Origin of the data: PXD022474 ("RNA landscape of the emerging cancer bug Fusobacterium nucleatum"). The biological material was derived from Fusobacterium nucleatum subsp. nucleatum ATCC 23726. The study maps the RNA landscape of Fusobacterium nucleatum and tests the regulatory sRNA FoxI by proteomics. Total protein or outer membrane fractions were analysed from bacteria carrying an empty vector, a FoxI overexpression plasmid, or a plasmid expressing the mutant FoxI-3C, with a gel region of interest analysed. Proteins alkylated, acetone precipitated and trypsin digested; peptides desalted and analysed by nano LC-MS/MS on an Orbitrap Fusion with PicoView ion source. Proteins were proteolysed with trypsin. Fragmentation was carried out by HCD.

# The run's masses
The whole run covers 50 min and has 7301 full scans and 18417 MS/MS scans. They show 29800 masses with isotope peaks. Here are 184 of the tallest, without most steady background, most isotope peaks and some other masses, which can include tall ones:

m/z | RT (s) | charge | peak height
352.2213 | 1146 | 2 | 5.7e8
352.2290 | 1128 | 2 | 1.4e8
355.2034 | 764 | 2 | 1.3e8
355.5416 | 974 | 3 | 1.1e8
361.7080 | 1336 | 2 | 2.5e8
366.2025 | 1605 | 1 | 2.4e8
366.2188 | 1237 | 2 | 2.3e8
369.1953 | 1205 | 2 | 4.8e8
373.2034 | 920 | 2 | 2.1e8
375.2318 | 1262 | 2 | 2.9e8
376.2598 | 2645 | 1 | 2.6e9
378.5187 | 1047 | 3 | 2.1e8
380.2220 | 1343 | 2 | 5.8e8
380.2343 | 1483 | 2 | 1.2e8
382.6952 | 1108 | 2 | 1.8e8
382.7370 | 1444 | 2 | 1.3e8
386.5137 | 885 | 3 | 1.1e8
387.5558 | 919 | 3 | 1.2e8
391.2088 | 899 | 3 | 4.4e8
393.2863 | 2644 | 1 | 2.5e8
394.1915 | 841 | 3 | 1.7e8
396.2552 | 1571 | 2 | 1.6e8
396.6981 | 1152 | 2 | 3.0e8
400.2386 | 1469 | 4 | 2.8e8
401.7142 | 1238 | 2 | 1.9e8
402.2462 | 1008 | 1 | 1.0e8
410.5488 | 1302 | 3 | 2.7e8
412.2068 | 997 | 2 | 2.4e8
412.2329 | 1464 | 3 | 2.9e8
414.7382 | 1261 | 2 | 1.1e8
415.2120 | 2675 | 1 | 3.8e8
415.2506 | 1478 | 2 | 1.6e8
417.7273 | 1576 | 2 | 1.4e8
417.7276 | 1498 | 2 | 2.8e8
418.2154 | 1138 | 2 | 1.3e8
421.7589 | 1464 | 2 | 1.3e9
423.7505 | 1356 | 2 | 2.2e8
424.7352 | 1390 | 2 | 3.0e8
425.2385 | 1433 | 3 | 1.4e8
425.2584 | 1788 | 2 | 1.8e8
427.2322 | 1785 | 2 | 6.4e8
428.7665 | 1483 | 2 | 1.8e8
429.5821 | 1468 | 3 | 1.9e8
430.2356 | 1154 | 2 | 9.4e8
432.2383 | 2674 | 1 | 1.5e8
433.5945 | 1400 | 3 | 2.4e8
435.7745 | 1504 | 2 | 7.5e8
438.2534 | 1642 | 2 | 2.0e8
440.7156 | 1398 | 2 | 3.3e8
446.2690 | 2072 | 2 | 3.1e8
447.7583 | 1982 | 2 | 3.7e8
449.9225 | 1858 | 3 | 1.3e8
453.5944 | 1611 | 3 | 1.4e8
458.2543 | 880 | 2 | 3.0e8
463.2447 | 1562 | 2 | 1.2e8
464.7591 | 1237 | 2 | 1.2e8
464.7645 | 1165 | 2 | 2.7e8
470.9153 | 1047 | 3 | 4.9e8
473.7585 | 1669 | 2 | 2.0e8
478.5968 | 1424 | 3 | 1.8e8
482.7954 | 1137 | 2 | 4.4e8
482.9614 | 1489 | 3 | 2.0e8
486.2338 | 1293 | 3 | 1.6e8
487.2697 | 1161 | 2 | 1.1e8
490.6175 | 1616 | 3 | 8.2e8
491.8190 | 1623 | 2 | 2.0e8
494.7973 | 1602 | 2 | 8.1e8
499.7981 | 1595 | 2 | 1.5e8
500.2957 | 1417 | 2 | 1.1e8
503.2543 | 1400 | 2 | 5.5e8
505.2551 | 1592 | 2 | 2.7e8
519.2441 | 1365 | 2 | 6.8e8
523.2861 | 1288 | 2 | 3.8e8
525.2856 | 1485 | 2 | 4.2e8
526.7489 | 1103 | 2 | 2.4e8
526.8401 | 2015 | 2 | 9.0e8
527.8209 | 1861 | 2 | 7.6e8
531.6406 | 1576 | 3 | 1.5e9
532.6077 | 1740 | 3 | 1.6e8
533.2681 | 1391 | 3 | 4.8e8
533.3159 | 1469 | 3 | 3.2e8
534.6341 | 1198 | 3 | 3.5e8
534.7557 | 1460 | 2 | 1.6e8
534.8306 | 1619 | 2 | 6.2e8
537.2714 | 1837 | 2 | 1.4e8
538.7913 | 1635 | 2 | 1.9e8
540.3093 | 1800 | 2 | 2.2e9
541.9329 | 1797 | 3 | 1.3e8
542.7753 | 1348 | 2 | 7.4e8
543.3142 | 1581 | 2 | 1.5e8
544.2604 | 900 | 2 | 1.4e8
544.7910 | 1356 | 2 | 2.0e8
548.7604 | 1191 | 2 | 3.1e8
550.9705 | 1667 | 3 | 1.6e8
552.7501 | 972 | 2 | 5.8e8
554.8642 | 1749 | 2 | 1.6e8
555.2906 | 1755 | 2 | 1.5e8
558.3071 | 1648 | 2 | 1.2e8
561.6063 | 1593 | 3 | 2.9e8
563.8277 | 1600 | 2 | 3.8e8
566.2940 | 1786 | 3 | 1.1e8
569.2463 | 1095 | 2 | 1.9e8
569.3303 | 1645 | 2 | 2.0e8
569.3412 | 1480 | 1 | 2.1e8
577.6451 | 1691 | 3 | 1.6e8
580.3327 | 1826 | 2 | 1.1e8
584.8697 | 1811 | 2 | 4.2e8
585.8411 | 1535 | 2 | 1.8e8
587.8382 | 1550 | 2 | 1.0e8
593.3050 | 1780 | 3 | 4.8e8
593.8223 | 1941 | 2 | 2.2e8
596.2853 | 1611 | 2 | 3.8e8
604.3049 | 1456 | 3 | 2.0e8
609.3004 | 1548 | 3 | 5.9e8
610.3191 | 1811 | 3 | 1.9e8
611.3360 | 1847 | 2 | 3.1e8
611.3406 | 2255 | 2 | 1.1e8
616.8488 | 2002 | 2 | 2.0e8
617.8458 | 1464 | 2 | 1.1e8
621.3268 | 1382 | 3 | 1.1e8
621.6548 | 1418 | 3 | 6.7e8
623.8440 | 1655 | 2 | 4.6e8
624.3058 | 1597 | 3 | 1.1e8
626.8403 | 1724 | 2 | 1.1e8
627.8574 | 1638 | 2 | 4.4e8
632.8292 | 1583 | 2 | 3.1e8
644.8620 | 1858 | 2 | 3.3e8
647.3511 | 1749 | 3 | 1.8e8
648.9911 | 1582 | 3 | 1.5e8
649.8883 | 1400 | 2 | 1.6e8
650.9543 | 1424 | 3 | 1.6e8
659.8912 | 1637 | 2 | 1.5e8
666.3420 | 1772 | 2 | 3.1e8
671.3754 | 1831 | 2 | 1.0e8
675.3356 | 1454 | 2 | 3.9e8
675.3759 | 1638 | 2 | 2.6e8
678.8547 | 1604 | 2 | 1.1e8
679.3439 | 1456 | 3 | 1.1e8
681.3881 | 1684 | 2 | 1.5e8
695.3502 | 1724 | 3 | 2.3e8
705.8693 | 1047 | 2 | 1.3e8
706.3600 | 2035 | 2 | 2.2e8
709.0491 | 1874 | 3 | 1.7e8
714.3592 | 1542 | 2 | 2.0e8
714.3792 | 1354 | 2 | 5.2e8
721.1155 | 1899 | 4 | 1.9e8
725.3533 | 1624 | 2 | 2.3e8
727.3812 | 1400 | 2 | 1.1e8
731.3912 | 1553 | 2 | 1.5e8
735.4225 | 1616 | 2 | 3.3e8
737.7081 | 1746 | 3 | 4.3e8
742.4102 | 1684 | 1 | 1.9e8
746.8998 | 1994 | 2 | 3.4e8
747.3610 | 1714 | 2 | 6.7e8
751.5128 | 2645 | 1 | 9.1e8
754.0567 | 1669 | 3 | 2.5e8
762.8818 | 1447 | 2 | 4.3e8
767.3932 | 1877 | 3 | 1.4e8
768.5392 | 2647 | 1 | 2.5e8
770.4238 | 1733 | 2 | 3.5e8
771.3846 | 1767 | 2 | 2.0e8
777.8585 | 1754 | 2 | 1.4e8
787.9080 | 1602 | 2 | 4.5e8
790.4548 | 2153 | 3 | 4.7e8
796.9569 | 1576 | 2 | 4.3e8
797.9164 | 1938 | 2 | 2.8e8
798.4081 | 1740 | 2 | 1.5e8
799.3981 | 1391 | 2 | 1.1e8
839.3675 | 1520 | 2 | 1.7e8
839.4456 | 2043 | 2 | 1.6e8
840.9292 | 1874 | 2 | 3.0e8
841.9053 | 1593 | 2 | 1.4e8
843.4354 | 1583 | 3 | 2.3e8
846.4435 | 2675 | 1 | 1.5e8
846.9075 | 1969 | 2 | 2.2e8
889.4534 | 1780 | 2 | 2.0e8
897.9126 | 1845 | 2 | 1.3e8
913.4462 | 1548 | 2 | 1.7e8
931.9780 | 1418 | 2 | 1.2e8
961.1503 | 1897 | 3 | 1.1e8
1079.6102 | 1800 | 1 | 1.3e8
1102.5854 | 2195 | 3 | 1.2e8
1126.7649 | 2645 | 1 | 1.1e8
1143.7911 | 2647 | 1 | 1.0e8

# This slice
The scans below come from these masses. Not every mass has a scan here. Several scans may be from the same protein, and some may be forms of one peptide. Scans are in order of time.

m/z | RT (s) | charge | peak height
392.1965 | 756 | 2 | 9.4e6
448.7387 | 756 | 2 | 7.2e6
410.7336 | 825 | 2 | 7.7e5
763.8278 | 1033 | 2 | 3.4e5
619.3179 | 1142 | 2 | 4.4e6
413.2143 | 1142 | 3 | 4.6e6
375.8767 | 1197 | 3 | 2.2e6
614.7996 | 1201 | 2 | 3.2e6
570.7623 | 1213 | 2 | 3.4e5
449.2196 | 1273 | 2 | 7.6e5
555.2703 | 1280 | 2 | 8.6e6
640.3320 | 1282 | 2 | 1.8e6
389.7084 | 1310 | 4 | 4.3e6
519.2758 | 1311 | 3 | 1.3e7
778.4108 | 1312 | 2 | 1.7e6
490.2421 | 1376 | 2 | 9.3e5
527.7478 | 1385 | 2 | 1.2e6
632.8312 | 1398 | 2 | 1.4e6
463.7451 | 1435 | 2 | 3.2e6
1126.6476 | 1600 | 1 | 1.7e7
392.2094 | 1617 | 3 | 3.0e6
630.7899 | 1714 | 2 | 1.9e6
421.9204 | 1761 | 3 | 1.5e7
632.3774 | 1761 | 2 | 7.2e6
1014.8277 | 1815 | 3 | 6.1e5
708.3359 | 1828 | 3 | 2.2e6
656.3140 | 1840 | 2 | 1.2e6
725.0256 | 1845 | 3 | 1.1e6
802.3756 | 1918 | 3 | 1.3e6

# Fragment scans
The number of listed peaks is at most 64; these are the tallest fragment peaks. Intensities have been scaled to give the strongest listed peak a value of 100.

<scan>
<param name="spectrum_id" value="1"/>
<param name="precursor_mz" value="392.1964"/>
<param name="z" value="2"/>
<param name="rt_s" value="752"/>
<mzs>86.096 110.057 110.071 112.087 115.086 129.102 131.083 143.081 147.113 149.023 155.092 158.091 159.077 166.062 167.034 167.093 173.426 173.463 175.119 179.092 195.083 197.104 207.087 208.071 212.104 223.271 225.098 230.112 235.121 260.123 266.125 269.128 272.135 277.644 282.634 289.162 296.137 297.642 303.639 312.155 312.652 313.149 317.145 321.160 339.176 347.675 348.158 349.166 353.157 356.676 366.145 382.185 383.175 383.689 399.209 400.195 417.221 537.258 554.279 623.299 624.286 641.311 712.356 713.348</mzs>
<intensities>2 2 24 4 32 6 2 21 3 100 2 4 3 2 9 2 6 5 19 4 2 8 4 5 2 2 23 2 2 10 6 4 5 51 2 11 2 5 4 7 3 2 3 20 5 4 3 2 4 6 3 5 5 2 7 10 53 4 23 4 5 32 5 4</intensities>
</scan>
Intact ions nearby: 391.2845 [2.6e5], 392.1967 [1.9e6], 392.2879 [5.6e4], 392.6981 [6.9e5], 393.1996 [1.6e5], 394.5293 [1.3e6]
Sequence: AASHQNR (confident, 99%)
Peak identities: imm. H (110.071); imm. R-NH3 (112.087); a2 (115.086); b2 (143.081); y1-NH3 (158.091); internal AS (159.077); y1 (175.119); internal SH-CO (197.104); internal SH-H2O (207.087); b3-H2O (212.104); internal SH (225.098); b3 (230.112); internal HQ (266.125); y4-NH3^2+ (269.128); y2-NH3 (272.135); y4^2+ (277.644); y2 (289.162); b6-H2O^2+ (296.137); y5-H2O^2+ (312.155); y5^2+ (321.160); y6-H2O^2+ (347.675); b4-H2O (349.166); internal SHQ (353.157); y6^2+ (356.676); y3-H2O (399.209); y3-NH3 (400.195); y3 (417.221); y4-NH3 (537.258); y4 (554.279); y5-H2O (623.299); y5-NH3 (624.286); y5 (641.311); y6 (712.356)

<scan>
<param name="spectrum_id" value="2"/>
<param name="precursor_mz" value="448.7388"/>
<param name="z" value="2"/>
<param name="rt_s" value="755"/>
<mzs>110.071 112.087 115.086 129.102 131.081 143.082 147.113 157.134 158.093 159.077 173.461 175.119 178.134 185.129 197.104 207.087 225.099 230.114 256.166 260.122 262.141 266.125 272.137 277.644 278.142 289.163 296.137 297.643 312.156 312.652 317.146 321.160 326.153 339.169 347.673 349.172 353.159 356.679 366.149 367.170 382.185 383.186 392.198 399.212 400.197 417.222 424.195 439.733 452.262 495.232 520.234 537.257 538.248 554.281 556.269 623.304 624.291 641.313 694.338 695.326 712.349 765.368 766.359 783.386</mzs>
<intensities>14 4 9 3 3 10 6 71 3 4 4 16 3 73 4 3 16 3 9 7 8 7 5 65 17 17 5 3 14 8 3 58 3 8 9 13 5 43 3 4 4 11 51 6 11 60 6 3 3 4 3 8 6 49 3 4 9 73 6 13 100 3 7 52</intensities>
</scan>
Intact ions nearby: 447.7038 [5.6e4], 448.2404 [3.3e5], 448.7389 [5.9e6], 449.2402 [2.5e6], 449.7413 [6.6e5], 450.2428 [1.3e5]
Compared with scan 1, the neutral mass is about 113.08 Da heavier. The two peak together, so the shorter may have broken off the longer in the ion source. Recurring here: that scan's y2, y3, y4, y4^2+, y5, y5^2+, y6 and y6^2+. Moved by the same mass: that scan's b2 to 256.166 (b3 here).
Sequence: LAASHQNR (confident, 99%)
Peak identities: imm. H (110.071); imm. R-NH3 (112.087); internal AA-CO (115.086); internal AS-CO (131.081); internal AA (143.082); a2 (157.134); y1-NH3 (158.093); internal AS (159.077); y1 (175.119); b2 (185.129); internal SH-CO (197.104); internal SH-H2O (207.087); internal SH (225.099); internal AAS (230.114); b3 (256.166); internal HQ (266.125); y2-NH3 (272.137); y4^2+ (277.644); y2 (289.163); internal ASH (296.137); y5-H2O^2+ (312.156); y5^2+ (321.160); y6-H2O^2+ (347.673); internal SHQ (353.159); y6^2+ (356.679); internal AASH (367.170); y7^2+ (392.198); y3-H2O (399.212); y3-NH3 (400.197); y3 (417.222); internal ASHQ (424.195); p-H2O^2+ (439.733); y4-NH3 (537.257); y4 (554.281); y5-H2O (623.304); y5-NH3 (624.291); y5 (641.313); y6-H2O (694.338); y6-NH3 (695.326); y6 (712.349); y7-NH3 (766.359); y7 (783.386)

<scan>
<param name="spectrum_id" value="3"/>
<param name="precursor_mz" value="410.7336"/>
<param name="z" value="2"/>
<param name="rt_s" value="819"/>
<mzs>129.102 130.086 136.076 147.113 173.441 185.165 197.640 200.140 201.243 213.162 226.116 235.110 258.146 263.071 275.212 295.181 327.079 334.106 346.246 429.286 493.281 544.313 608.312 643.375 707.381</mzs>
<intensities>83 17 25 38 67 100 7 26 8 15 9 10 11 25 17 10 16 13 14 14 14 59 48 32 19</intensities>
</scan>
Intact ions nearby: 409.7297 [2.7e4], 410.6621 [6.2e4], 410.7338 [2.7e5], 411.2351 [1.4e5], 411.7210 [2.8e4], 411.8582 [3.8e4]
Sequence: LVDM[Oxidation]AKK (confident, 99%)
Peak identities: y1-H2O (129.102); y1-NH3 (130.086); y1 (147.113); a2 (185.165); internal AK (200.140); b2 (213.162); internal DM[Oxidation] (263.071); y2 (275.212); internal DM[Oxidation]A (334.106); y3 (346.246); y4-CH4SO (429.286); y4 (493.281); y5-CH4SO (544.313); y5 (608.312); y6 (707.381)

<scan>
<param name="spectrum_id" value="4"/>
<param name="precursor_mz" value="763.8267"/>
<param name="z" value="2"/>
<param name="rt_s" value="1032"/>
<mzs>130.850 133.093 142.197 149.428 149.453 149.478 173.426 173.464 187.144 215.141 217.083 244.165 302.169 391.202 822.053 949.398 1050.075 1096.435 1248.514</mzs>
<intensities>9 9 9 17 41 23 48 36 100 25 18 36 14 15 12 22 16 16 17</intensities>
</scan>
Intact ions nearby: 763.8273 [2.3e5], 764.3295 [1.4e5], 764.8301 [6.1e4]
Sequence: TLSEM[Oxidation]TNNNDM[Oxidation]PK (confident, 99%)
Peak identities: a2 (187.144); b2 (215.141); internal SE (217.083); y2 (244.165); b3 (302.169); y3 (391.202); y8 (949.398); y9 (1096.435); y11-CH4SO (1248.514)

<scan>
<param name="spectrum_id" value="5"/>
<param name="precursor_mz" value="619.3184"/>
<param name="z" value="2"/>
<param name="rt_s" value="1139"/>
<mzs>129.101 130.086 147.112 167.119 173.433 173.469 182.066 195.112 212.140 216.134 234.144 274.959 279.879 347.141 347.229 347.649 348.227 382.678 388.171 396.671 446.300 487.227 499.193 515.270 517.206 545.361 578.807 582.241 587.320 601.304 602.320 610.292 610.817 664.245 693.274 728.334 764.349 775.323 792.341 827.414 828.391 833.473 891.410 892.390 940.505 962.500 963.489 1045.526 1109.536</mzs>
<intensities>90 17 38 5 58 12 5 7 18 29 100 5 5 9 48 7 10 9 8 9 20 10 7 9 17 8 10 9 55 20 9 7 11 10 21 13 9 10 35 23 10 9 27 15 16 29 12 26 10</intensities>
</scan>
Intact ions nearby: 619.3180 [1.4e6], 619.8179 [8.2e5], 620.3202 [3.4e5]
Sequence: KM[Oxidation]EC[Carbamidomethyl]QVVLSK (confident, 99%)
Peak identities: y1-H2O (129.101); y1-NH3 (130.086); y1 (147.112); b2-CH4SO (212.140); y2-H2O (216.134); y2 (234.144); b5^2+ (347.141); y3 (347.229); b6^2+ (396.671); y4 (446.300); internal EC[Carbamidomethyl]QV (517.206); y5 (545.361); p-CH4SO^2+ (587.320); p-NH3^2+ (610.817); b5 (693.274); a6 (764.349); b6-NH3 (775.323); b6 (792.341); b7-CH4SO (827.414); b7 (891.410); y8 (962.500); y9 (1109.536)

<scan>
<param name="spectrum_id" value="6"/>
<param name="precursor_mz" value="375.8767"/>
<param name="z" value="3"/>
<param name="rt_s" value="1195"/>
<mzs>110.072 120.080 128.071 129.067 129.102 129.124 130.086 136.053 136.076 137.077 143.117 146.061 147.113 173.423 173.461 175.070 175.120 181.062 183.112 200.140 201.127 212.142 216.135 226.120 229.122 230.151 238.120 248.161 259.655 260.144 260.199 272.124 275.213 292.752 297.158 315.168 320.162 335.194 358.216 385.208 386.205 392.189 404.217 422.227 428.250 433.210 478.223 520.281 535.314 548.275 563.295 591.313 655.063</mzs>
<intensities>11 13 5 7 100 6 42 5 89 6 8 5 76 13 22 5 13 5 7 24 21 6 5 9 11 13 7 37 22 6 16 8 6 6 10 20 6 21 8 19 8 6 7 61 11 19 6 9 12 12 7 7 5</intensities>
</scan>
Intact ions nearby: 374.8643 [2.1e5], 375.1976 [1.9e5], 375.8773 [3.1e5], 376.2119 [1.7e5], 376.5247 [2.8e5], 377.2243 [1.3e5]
Sequence: AKDLYISSTK (confident, 99%)
Peak identities: y1-H2O (129.102); y1-NH3 (130.086); imm. Y (136.076); y1 (147.113); internal SS (175.070); b2-NH3 (183.112); b2 (200.140); y2-H2O (230.151); y2 (248.161); b3-H2O (297.158); b3 (315.168); y3 (335.194); y4-H2O (404.217); y4 (422.227); b4 (428.250); internal KDLY (520.281); y5 (535.314); b5 (591.313)

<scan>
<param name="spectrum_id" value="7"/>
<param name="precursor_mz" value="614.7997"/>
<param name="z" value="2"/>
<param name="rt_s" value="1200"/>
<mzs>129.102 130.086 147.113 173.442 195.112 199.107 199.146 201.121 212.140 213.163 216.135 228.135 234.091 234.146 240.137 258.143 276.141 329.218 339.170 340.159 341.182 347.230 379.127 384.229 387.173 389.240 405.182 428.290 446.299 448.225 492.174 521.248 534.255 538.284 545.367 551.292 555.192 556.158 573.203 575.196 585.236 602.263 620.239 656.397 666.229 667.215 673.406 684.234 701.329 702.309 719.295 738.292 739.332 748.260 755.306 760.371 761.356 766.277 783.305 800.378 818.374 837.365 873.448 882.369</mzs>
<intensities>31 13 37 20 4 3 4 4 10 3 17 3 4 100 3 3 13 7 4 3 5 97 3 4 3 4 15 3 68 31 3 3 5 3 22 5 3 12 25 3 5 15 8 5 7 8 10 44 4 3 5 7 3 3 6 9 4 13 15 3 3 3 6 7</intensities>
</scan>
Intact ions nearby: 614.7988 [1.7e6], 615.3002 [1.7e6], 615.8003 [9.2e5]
Relative to scan 5, the neutral mass is about 9.04 Da lighter. Shared peaks include that scan's y1, y2, y3, y4 and y5. Moved by the same mass: that scan's b5 to 684.234, b6 to 783.305, b7 to 882.369.
Sequence: KM[Oxidation]EC[Trioxidation]QVVLSK (probable, 90%)
Peak identities: y1-H2O (129.102); y1-NH3 (130.086); y1 (147.113); internal VV (199.146); b2-CH4SO (212.140); internal VL (213.163); y2-H2O (216.135); internal QV (228.135); y2 (234.146); b2 (276.141); y3-H2O (329.218); b3-CH4SO (341.182); y3 (347.230); internal C[Trioxidation]QV (379.127); b3-H2O (387.173); b3 (405.182); y4-H2O (428.290); y4 (446.299); y5 (545.367); b5-CH4SO (620.239); y6-NH3 (656.397); b5-H2O (666.229); b5-NH3 (667.215); b5 (684.234); a6 (755.306); b6-NH3 (766.277); b6 (783.305); b7-CH4SO (818.374); b7 (882.369)

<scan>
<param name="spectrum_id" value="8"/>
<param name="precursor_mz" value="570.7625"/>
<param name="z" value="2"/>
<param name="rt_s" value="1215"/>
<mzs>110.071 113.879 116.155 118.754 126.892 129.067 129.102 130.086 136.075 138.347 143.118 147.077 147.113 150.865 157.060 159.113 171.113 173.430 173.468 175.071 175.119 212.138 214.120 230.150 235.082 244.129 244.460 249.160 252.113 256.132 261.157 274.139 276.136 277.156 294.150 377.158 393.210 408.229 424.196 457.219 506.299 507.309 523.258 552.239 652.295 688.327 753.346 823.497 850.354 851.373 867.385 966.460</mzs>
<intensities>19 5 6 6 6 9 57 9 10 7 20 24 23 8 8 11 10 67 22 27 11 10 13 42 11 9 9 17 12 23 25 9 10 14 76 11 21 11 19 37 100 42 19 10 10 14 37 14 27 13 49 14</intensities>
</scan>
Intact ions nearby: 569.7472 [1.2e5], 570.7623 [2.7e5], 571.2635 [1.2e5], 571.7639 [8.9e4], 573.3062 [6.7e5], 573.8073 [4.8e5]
Sequence: SSVNTEDFNK (confident, 99%)
Peak identities: y1-H2O (129.102); y1-NH3 (130.086); a2 (147.077); y1 (147.113); b2-H2O (157.060); b2 (175.071); y2-NH3 (244.129); b3-H2O (256.132); y2 (261.157); b3 (274.139); y3 (408.229); y4 (523.258); y5 (652.295); y6 (753.346); y7-NH3 (850.354); y7 (867.385); y8 (966.460)

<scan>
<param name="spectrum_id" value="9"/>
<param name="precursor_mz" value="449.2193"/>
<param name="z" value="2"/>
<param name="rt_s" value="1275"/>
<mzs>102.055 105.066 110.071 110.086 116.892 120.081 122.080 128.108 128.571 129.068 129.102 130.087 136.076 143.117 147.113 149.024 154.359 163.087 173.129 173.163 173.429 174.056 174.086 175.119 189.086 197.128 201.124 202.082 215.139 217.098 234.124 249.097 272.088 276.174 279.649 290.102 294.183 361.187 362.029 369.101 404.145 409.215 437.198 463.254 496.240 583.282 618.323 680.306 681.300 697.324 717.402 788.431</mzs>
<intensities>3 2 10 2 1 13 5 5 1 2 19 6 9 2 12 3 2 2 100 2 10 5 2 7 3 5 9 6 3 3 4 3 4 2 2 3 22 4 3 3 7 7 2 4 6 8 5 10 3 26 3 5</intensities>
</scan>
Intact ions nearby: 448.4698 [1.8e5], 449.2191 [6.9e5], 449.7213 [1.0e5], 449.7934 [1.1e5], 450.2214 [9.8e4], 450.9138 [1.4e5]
Sequence: SINSSDFK (confident, 99%)
Peak identities: imm. F (120.081); y1-H2O (129.102); y1-NH3 (130.087); y1 (147.113); a2 (173.129); internal NS-CO (174.086); b2 (201.124); internal NS (202.082); internal SSD-H2O (272.088); y2-H2O (276.174); internal SSD (290.102); y2 (294.183); internal NSSD (404.145); y3 (409.215); y4 (496.240); y5 (583.282); y6-NH3 (680.306); y6 (697.324)

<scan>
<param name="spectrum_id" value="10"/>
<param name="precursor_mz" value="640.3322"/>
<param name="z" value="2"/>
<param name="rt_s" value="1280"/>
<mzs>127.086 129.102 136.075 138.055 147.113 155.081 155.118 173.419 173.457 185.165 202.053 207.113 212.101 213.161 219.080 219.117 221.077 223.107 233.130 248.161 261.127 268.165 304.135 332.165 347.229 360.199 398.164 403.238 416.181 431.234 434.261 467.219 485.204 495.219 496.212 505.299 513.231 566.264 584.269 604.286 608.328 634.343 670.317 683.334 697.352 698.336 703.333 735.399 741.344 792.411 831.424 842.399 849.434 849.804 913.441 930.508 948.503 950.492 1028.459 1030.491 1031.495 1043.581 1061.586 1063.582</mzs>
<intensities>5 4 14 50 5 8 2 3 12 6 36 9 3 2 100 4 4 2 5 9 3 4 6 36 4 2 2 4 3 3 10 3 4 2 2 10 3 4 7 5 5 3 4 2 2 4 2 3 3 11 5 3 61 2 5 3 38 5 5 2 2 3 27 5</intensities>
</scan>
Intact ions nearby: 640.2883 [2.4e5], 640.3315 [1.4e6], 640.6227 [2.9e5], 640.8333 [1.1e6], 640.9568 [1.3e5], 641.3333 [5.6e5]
Sequence: AM[Oxidation]IVGGTEASVTK (confident, 99%)
Peak identities: y1-H2O (129.102); y1 (147.113); b2-CH4SO (155.081); internal IV-CO (185.165); internal IV (213.161); b2 (219.080); internal M[Oxidation]I-CO (233.130); y2 (248.161); internal M[Oxidation]I (261.127); b3-CH4SO (268.165); b3 (332.165); y3 (347.229); internal M[Oxidation]IV (360.199); a4 (403.238); b4 (431.234); y4 (434.261); y5 (505.299); y6 (634.343); y8 (792.411); y9-H2O (831.424); y9 (849.434); y10 (948.503); y11-H2O (1043.581); y11 (1061.586)

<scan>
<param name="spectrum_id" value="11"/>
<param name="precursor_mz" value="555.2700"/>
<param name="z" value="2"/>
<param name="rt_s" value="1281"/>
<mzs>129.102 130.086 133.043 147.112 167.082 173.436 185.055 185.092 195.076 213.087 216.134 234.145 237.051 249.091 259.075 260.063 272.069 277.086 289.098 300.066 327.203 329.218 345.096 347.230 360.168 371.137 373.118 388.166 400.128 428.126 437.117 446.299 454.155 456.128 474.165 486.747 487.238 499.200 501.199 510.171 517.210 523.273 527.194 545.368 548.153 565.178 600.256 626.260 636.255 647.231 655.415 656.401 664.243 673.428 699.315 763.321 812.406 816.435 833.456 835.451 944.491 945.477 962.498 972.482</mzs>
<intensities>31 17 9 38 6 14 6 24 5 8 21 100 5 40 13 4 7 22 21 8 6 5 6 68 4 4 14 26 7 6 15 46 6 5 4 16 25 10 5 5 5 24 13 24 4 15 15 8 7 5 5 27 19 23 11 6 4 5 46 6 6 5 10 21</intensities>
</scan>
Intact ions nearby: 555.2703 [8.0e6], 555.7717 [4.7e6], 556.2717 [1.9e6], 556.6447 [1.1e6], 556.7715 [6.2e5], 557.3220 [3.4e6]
Relative to scan 5, the neutral mass is about 128.10 Da lighter. Shared peaks include scan 5's y1, y2, y3, y4, y5 and y8. Moved by the same mass: scan 5's b5 to 565.178 (b4 here), b6 to 664.243 (b5 here).
Sequence: M[Oxidation]EC[Carbamidomethyl]QVVLSK (confident, 99%)
Peak identities: y1-H2O (129.102); y1-NH3 (130.086); imm. C(cam) (133.043); y1 (147.112); b2-CH4SO (213.087); y2-H2O (216.134); y2 (234.145); a2 (249.091); b2-H2O (259.075); b2 (277.086); internal C[Carbamidomethyl]Q (289.098); internal QVV (327.203); y3-H2O (329.218); y3 (347.230); b3-CH4SO (373.118); internal C[Carbamidomethyl]QV (388.166); b3 (437.117); y4 (446.299); internal C[Carbamidomethyl]QVV (487.238); internal EC[Carbamidomethyl]QV (517.210); p-CH4SO^2+ (523.273); y5 (545.368); b4-NH3 (548.153); b4 (565.178); y6-H2O (655.415); y6-NH3 (656.401); b5 (664.243); y6 (673.428); b6-CH4SO (699.315); y7-NH3 (816.435); y7 (833.456); y8-H2O (944.491); y8-NH3 (945.477); y8 (962.498)

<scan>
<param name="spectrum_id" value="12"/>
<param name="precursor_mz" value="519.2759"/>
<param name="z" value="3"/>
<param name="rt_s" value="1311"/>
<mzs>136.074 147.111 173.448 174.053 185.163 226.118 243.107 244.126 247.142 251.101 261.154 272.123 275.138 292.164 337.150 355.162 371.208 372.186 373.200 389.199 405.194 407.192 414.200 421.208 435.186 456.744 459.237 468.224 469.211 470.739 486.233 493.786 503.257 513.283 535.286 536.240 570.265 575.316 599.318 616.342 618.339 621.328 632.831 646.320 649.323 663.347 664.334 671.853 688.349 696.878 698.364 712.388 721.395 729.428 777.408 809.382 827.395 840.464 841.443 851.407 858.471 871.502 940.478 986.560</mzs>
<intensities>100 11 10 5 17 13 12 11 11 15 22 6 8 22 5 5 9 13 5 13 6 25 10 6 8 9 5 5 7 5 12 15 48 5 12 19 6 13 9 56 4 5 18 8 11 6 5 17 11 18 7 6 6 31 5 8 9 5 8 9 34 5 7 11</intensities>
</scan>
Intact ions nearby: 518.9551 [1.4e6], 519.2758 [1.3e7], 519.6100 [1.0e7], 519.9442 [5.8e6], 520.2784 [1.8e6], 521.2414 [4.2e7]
Sequence: YKDYKEILNQNK (confident, 99%)
Peak identities: imm. Y (136.074); y1 (147.111); internal NQ (243.107); y2-NH3 (244.126); y2 (261.154); b2-NH3 (275.138); b2 (292.164); y3-NH3 (372.186); b6-H2O^2+ (405.194); b3 (407.192); b6^2+ (414.200); internal YKE (421.208); b7^2+ (470.739); y4-NH3 (486.233); y8^2+ (493.786); y4 (503.257); internal KDYK (535.286); internal DYKE (536.240); b4 (570.265); y9^2+ (575.316); y5-NH3 (599.318); y5 (616.342); y10^2+ (632.831); y11^2+ (696.878); y6-NH3 (712.388); y6 (729.428); b6-H2O (809.382); b6 (827.395); y7-H2O (840.464); y7-NH3 (841.443); y7 (858.471); b7 (940.478); y8 (986.560)

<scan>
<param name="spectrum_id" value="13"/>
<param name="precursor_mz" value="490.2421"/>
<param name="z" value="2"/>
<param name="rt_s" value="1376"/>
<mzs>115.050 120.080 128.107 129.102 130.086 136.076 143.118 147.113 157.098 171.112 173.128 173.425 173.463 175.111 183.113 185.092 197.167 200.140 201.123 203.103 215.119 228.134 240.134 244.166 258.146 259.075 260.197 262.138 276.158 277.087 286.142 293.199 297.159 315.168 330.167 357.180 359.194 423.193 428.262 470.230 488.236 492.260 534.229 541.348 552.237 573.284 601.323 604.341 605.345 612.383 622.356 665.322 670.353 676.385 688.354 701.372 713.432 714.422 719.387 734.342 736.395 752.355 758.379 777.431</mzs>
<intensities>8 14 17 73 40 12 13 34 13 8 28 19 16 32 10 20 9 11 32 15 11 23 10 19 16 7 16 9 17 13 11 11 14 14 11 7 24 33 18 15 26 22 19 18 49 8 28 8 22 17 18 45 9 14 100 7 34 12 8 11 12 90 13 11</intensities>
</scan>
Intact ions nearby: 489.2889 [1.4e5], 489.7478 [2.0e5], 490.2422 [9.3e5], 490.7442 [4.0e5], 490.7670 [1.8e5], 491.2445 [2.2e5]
Sequence: GGLSLEM[Oxidation]EK (confident, 99%)
Peak identities: b2 (115.050); y1-H2O (129.102); y1-NH3 (130.086); y1 (147.113); a3 (200.140); b3 (228.134); y2-H2O (258.146); y2 (276.158); b4-H2O (297.159); b4 (315.168); internal SLE (330.167); y3-CH4SO (359.194); y3 (423.193); y4-CH4SO (488.236); y4-H2O (534.229); y4 (552.237); y5-CH4SO (601.323); y5 (665.322); y6-CH4SO (688.354); y6-H2O (734.342); y6 (752.355)
Likely co-fragmented peptide: TTTALGIM[Oxidation]R [z=2] - b2 (203.103); y4 (492.260); y5 (605.345); y6 (676.385); y7 (777.431)

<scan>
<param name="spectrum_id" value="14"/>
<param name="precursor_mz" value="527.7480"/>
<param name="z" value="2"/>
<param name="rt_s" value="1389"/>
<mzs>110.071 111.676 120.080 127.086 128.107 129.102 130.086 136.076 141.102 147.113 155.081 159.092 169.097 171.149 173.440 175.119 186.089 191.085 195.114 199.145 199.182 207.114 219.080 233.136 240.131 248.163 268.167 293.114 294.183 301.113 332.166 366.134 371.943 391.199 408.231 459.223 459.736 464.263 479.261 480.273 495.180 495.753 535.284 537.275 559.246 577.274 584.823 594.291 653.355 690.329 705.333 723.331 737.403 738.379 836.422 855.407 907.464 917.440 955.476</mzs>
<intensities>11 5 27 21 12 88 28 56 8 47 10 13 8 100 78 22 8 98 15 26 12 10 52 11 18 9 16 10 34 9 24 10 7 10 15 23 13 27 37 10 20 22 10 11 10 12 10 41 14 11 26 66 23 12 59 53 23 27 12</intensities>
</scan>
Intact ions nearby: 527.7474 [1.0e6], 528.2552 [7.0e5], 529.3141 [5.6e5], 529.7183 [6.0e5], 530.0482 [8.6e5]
Sequence: M[Oxidation]ALEDANFK (confident, 99%)
Peak identities: imm. F (120.080); y1-H2O (129.102); y1-NH3 (130.086); y1 (147.113); b2-CH4SO (155.081); internal AN (186.089); a2 (191.085); b2 (219.080); y4^2+ (240.131); b3-CH4SO (268.167); y2 (294.183); b3 (332.166); y3-NH3 (391.199); y3 (408.231); y4 (479.261); p-CH4SO^2+ (495.753); y5 (594.291); y6-H2O (705.333); y6 (723.331); y7 (836.422); y8 (907.464)

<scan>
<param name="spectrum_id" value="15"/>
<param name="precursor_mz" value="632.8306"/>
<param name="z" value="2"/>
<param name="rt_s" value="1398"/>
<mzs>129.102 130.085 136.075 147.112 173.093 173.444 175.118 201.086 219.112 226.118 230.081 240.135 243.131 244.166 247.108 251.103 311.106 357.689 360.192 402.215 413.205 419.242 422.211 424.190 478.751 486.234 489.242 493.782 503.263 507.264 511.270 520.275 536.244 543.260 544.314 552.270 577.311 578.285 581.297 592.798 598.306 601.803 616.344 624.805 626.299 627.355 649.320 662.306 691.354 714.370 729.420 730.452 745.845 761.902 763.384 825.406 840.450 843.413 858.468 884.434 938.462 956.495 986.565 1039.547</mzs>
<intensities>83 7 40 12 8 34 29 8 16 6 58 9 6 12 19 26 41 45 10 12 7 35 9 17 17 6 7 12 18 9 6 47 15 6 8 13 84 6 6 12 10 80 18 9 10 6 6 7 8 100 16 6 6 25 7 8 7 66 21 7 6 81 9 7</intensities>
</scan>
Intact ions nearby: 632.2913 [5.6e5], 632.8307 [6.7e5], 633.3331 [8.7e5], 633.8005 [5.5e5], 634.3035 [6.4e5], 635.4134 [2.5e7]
Relative to scan 12, this peptide measures about 291.16 Da lighter. Shared peaks include scan 12's y1, y4, y5, y6, y7, y8 and y8^2+. Shifted by that mass: scan 12's b6 to 536.244 (b4 here), b7 to 649.320 (b5 here).
Sequence: DYKEILNQNK (confident, 99%)
Peak identities: y1-H2O (129.102); y1-NH3 (130.085); imm. Y (136.075); y1 (147.112); a2 (251.103); y4-NH3 (486.234); y8^2+ (493.782); y4 (503.263); b4 (536.244); y5 (616.344); b5 (649.320); y6 (729.420); y7-H2O (840.450); y7 (858.468); y8 (986.565)

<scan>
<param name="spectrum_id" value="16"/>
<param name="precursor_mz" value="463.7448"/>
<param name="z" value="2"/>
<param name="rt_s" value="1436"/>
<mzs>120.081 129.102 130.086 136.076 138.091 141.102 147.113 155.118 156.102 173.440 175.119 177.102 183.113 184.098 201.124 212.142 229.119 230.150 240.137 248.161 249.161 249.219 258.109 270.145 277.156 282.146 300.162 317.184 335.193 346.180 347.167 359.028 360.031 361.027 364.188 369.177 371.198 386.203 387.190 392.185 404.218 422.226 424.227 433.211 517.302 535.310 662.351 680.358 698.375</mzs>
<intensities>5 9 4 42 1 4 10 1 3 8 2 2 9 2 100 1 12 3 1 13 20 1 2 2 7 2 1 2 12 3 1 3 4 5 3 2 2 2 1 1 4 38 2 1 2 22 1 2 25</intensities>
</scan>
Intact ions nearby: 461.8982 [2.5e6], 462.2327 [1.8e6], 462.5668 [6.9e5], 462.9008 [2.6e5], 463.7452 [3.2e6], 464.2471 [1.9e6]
Relative to scan 6, the neutral mass is about 199.13 Da lighter. Recurring here: scan 6's y1, y2, y3, y4 and y5. Moved by the same mass: scan 6's b4 to 229.119 (b2 here), b5 to 392.185 (b3 here).
Sequence: DLYISSTK (confident, 99%)
Peak identities: y1-H2O (129.102); y1-NH3 (130.086); imm. Y (136.076); y1 (147.113); a2 (201.124); b2 (229.119); y2-H2O (230.150); y2 (248.161); internal LY-CO (249.161); internal LY (277.156); y3-H2O (317.184); y3 (335.193); a3 (364.188); b3 (392.185); y4-H2O (404.218); y4 (422.226); y5-H2O (517.302); y5 (535.310); y6-H2O (680.358); y6 (698.375)

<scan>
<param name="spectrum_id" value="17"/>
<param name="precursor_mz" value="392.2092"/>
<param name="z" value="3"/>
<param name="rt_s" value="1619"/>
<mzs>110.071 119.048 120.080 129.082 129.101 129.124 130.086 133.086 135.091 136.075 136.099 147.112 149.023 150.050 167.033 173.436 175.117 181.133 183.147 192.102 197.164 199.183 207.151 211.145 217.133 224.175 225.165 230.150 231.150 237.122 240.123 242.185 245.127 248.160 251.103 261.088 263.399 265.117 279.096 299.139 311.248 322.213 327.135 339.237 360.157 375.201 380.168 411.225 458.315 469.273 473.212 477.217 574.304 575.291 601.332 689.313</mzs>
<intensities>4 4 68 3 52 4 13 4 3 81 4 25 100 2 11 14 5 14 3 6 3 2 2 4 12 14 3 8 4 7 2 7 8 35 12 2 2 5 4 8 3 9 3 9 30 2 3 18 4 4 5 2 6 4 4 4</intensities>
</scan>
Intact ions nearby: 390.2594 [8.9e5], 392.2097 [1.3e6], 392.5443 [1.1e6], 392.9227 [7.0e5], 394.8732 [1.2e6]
Sequence: KLPFDYYTK (confident, 99%)
Peak identities: imm. F (120.080); y1-H2O (129.101); y1-NH3 (130.086); imm. Y (136.075); y1 (147.112); internal LP-CO (183.147); internal LP (211.145); internal PF-CO (217.133); b2-H2O (224.175); y2-H2O (230.150); internal YT-CO (237.122); b2 (242.185); internal PF (245.127); y2 (248.160); internal DY-CO (251.103); internal YT (265.117); internal DY (279.096); internal YY-CO (299.139); a3 (311.248); b3-NH3 (322.213); internal YY (327.135); b3 (339.237); internal PFD (360.157); y3 (411.225); b4-NH3 (469.273); b5 (601.332); y5 (689.313)

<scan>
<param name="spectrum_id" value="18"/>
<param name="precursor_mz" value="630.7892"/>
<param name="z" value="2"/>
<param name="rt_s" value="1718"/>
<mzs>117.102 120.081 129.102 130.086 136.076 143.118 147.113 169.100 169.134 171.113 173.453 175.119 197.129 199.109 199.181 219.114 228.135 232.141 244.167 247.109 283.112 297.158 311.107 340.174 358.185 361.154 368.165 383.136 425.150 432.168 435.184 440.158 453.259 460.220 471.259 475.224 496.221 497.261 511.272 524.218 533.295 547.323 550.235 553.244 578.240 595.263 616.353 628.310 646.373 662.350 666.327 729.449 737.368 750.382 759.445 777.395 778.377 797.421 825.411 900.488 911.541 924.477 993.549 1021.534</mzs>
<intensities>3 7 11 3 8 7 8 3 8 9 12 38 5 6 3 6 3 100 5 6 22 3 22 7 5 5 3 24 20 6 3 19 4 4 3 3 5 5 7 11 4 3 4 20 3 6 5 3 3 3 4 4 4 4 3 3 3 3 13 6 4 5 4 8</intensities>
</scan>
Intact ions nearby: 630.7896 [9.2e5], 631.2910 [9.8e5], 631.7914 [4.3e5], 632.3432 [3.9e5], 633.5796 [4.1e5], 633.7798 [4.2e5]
Sequence: M[Oxidation]YNVAIIGC[Trioxidation]GR (probable, 90%)
Peak identities: imm. Y (136.076); internal VA-CO (143.118); internal VA (171.113); y1 (175.119); y2 (232.141); b2-CH4SO (247.109); a2 (283.112); b2 (311.107); b3-CH4SO (361.154); y3 (383.136); b3 (425.150); y4 (440.158); b4-CH4SO (460.220); a4 (496.221); b4 (524.218); y5 (553.244); b5 (595.263); y6 (666.327); y7 (737.368)

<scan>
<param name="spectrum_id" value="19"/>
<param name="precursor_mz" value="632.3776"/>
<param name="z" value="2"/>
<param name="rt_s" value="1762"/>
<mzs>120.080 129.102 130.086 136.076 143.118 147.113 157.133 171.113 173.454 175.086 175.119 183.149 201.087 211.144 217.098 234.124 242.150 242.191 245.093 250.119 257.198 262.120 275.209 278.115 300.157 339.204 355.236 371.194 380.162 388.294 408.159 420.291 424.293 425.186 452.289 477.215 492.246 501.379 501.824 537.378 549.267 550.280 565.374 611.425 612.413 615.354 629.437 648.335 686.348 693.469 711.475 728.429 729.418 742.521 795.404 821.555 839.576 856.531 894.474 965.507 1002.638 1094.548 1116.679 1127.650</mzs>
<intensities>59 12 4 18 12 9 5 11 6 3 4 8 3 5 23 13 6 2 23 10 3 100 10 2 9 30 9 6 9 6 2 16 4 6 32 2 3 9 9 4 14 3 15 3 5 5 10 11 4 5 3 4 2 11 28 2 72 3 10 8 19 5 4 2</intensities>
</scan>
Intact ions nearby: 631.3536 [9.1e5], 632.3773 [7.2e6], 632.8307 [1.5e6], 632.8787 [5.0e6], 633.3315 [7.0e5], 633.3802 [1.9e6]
Sequence: FNYPIQLLKK (confident, 99%)
Peak identities: imm. F (120.080); y1-H2O (129.102); y1-NH3 (130.086); imm. Y (136.076); y1 (147.113); internal PI-CO (183.149); internal PI (211.144); a2 (234.124); internal IQ (242.150); b2-NH3 (245.093); internal NY-CO (250.119); y2-H2O (257.198); b2 (262.120); y2 (275.209); internal NY (278.115); internal PIQ (339.204); internal IQL (355.236); y3 (388.294); b3-NH3 (408.159); y7^2+ (420.291); b3 (425.186); internal PIQL (452.289); y4 (501.379); y8^2+ (501.824); internal PIQLL (565.374); y5-NH3 (612.413); y5 (629.437); internal PIQLLK (693.469); y6 (742.521); y7 (839.576); y8 (1002.638); y9 (1116.679)
Likely co-fragmented peptide: GIEAVFVGSTER [z=2] - b2 (171.113); y1 (175.119); b3 (300.157); b4 (371.194); y4 (492.246); y5 (549.267); y6 (648.335); y7 (795.404); y8 (894.474); y9 (965.507); y10 (1094.548)

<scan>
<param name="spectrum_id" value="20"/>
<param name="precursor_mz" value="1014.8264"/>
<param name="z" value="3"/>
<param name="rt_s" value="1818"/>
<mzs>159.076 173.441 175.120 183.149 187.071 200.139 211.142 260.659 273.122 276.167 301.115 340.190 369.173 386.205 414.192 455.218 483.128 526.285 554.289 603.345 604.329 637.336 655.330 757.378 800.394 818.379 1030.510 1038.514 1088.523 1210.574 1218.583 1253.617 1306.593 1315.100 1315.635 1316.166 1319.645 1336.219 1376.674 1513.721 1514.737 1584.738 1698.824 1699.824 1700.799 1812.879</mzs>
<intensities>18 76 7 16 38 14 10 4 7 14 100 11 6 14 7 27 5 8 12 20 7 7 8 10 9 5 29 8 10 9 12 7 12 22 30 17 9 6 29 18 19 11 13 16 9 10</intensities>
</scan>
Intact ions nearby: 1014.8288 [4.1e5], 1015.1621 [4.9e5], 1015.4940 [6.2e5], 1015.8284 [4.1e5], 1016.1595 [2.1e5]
Sequence: DANIPLEDVTYINAHGTSTPTNDVVETR (confident, 99%)
Peak identities: a2 (159.076); y1 (175.120); internal IP-CO (183.149); b2 (187.071); internal IP (211.142); a3 (273.122); y2 (276.167); b3 (301.115); internal PLE (340.190); a4 (386.205); b4 (414.192); y5 (603.345); internal PLEDVT (655.330); y14^2+ (757.378); y9 (1030.510); y19^2+ (1038.514); y11 (1218.583); y12 (1319.645); y13 (1376.674); y14 (1513.721); y15 (1584.738); y16 (1698.824); y16 isotope (1699.824)

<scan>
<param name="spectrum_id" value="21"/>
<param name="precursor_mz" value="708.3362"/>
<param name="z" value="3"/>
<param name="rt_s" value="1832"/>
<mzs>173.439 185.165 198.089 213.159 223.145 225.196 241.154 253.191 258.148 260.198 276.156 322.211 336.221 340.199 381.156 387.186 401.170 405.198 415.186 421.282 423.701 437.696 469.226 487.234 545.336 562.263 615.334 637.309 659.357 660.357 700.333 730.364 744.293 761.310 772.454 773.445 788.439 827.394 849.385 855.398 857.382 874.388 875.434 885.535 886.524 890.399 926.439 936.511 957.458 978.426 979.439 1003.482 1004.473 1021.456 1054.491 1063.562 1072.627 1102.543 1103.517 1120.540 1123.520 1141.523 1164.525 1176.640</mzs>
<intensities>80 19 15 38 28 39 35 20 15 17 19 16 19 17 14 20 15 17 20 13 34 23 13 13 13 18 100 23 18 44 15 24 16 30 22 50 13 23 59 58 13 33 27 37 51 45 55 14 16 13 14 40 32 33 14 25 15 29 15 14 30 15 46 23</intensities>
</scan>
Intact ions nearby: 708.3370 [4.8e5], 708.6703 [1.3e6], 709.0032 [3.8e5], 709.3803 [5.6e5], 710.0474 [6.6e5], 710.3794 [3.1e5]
Sequence: NNDRM[Oxidation]NLFVLC[Carbamidomethyl]DPIEEK (confident, 99%)
Peak identities: y2-H2O (258.148); y2 (276.156); b6^2+ (381.156); y3-H2O (387.186); y3 (405.198); b7^2+ (437.696); y5 (615.334); y6 (730.364); b6 (761.310); b7 (874.388); y7 (890.399); b8-CH4SO (957.458); y8 (1003.482); b8 (1021.456); y9 (1102.543); b9 (1120.540)

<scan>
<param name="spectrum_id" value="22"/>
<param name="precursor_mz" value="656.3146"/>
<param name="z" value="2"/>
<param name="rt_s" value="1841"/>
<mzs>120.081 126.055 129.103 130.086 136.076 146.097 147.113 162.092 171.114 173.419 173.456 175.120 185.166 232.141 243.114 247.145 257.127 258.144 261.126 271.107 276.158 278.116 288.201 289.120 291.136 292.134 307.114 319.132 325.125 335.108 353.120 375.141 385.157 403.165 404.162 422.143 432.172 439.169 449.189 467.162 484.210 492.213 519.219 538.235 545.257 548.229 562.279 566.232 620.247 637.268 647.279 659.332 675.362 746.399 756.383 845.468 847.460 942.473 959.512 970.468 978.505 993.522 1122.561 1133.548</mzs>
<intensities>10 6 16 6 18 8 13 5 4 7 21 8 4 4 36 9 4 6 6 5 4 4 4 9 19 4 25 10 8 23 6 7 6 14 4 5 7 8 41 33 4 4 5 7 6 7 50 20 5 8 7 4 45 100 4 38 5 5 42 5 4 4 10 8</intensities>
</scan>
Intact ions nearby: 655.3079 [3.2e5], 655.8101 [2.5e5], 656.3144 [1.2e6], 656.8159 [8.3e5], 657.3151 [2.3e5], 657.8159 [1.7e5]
Sequence: [Acetyl]-M[Oxidation]YNVAIIGC[Carbamidomethyl]GR (confident, 99%)
Peak identities: imm. Y (136.076); internal VA (171.114); y1 (175.120); y2 (232.141); internal YN (278.116); b2-CH4SO (289.120); a2 (325.125); b2-H2O (335.108); b2 (353.120); y3-NH3 (375.141); b3-CH4SO (403.165); y4-NH3 (432.172); a3 (439.169); y4 (449.189); b3 (467.162); a4 (538.235); y5-NH3 (545.257); y5 (562.279); b4 (566.232); b5-NH3 (620.247); b5 (637.268); y6 (675.362); y7 (746.399); y8 (845.468); y9 (959.512)

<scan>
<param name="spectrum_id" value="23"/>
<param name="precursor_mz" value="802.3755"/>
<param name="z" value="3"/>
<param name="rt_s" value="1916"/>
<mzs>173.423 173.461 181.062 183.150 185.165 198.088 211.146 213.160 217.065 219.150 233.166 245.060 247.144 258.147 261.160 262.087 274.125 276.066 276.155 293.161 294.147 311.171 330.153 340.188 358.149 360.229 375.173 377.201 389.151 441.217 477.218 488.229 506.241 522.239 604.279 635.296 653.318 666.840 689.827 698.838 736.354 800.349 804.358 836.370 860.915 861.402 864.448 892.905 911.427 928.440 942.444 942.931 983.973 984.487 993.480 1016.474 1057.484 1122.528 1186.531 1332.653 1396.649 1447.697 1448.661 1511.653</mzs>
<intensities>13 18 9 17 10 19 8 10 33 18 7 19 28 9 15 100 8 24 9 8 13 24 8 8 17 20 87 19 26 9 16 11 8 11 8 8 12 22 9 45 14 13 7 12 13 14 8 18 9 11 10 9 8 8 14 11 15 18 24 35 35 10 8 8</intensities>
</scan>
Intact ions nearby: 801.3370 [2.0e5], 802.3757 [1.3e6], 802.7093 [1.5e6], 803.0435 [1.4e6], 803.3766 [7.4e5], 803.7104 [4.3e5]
Sequence: M[Oxidation]NLFVLC[Carbamidomethyl]DPIEEKM[Oxidation]FETEK (confident, 99%)
Peak identities: internal PI-CO (183.150); internal VL-CO (185.165); b2-CH4SO (198.088); internal PI (211.146); internal VL (213.160); internal FV-CO (219.150); internal LF-CO (233.166); b2-NH3 (245.060); internal FV (247.144); y2-H2O (258.147); internal LF (261.160); b2 (262.087); internal LC[Carbamidomethyl] (274.125); internal C[Carbamidomethyl]D (276.066); y2 (276.155); b3-CH4SO (311.171); internal PIE (340.188); b3-NH3 (358.149); internal LFV (360.229); b3 (375.173); y3 (377.201); internal LC[Carbamidomethyl]D (389.151); y4-H2O (488.229); y4 (506.241); b4 (522.239); b5-NH3 (604.279); y5-H2O (635.296); y5 (653.318); y11-CH4SO^2+ (666.840); y11-H2O^2+ (689.827); y11^2+ (698.838); y6-CH4SO (736.354); y6 (800.349); y13^2+ (836.370); y14-CH4SO^2+ (860.915); y7-CH4SO (864.448); y14^2+ (892.905); y7-NH3 (911.427); y7 (928.440); y15^2+ (942.444); y8 (1057.484); y9-CH4SO (1122.528); y9 (1186.531); y11 (1396.649); y12-CH4SO (1447.697)

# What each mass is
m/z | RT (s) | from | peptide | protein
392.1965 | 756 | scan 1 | AASHQNR | wlbA
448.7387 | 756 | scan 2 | LAASHQNR | wlbA
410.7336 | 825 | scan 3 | LVDM[Oxidation]AKK | wlbA
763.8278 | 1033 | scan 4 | TLSEM[Oxidation]TNNNDM[Oxidation]PK | htpG
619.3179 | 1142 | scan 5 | KM[Oxidation]EC[Carbamidomethyl]QVVLSK | wlbA
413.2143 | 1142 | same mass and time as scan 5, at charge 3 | KM[Oxidation]EC[Carbamidomethyl]QVVLSK | wlbA
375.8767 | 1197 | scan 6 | AKDLYISSTK | fabF
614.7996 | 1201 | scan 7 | KM[Oxidation]EC[Trioxidation]QVVLSK | wlbA
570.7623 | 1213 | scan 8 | SSVNTEDFNK | htpG
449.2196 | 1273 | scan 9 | SINSSDFK | htpG
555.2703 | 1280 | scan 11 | M[Oxidation]EC[Carbamidomethyl]QVVLSK | wlbA
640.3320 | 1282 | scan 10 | AM[Oxidation]IVGGTEASVTK | fabF
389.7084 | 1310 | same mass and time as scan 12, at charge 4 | YKDYKEILNQNK | wlbA
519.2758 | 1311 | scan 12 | YKDYKEILNQNK | wlbA
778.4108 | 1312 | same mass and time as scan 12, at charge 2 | YKDYKEILNQNK | wlbA
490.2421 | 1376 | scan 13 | GGLSLEM[Oxidation]EK | htpG
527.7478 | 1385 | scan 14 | M[Oxidation]ALEDANFK | fabF
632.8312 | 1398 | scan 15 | DYKEILNQNK | wlbA
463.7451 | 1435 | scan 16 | DLYISSTK | fabF
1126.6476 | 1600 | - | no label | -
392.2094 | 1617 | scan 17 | KLPFDYYTK | htpG
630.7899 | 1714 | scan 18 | M[Oxidation]YNVAIIGC[Trioxidation]GR | wlbA
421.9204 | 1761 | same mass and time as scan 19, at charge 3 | FNYPIQLLKK | wlbA
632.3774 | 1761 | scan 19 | FNYPIQLLKK | wlbA
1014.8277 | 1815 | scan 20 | DANIPLEDVTYINAHGTSTPTNDVVETR | fabF
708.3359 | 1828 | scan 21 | NNDRM[Oxidation]NLFVLC[Carbamidomethyl]DPIEEK | wlbA
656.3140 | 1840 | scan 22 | [Acetyl]-M[Oxidation]YNVAIIGC[Carbamidomethyl]GR | wlbA
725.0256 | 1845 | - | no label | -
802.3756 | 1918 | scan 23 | M[Oxidation]NLFVLC[Carbamidomethyl]DPIEEKM[Oxidation]FETEK | wlbA

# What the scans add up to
- Scans 1, 2, 3, 5, 7, 11, 12, 15, 18, 19, 21, 22 and 23: 11 peptides of Oxidoreductase, NAD-binding domain protein (wlbA, D5RFG6). These scans cover residues 1-11, 23-45, 50-71, 114-120 and 125-142 of its 359 residues.
- Scans 4, 8, 9, 13 and 17: 5 peptides of Chaperone protein HtpG (htpG, Q8RGH4). These scans cover residues 270-278, 466-473, 526-547 and 566-575 of its 607 residues.
- Scans 6, 10, 14, 16 and 20: 5 peptides of 3-oxoacyl-[acyl-carrier-protein] synthase 2 (fabF, D5RC74). These scans cover residues 83-91, 184-196, 289-316 and 326-335 of its 413 residues.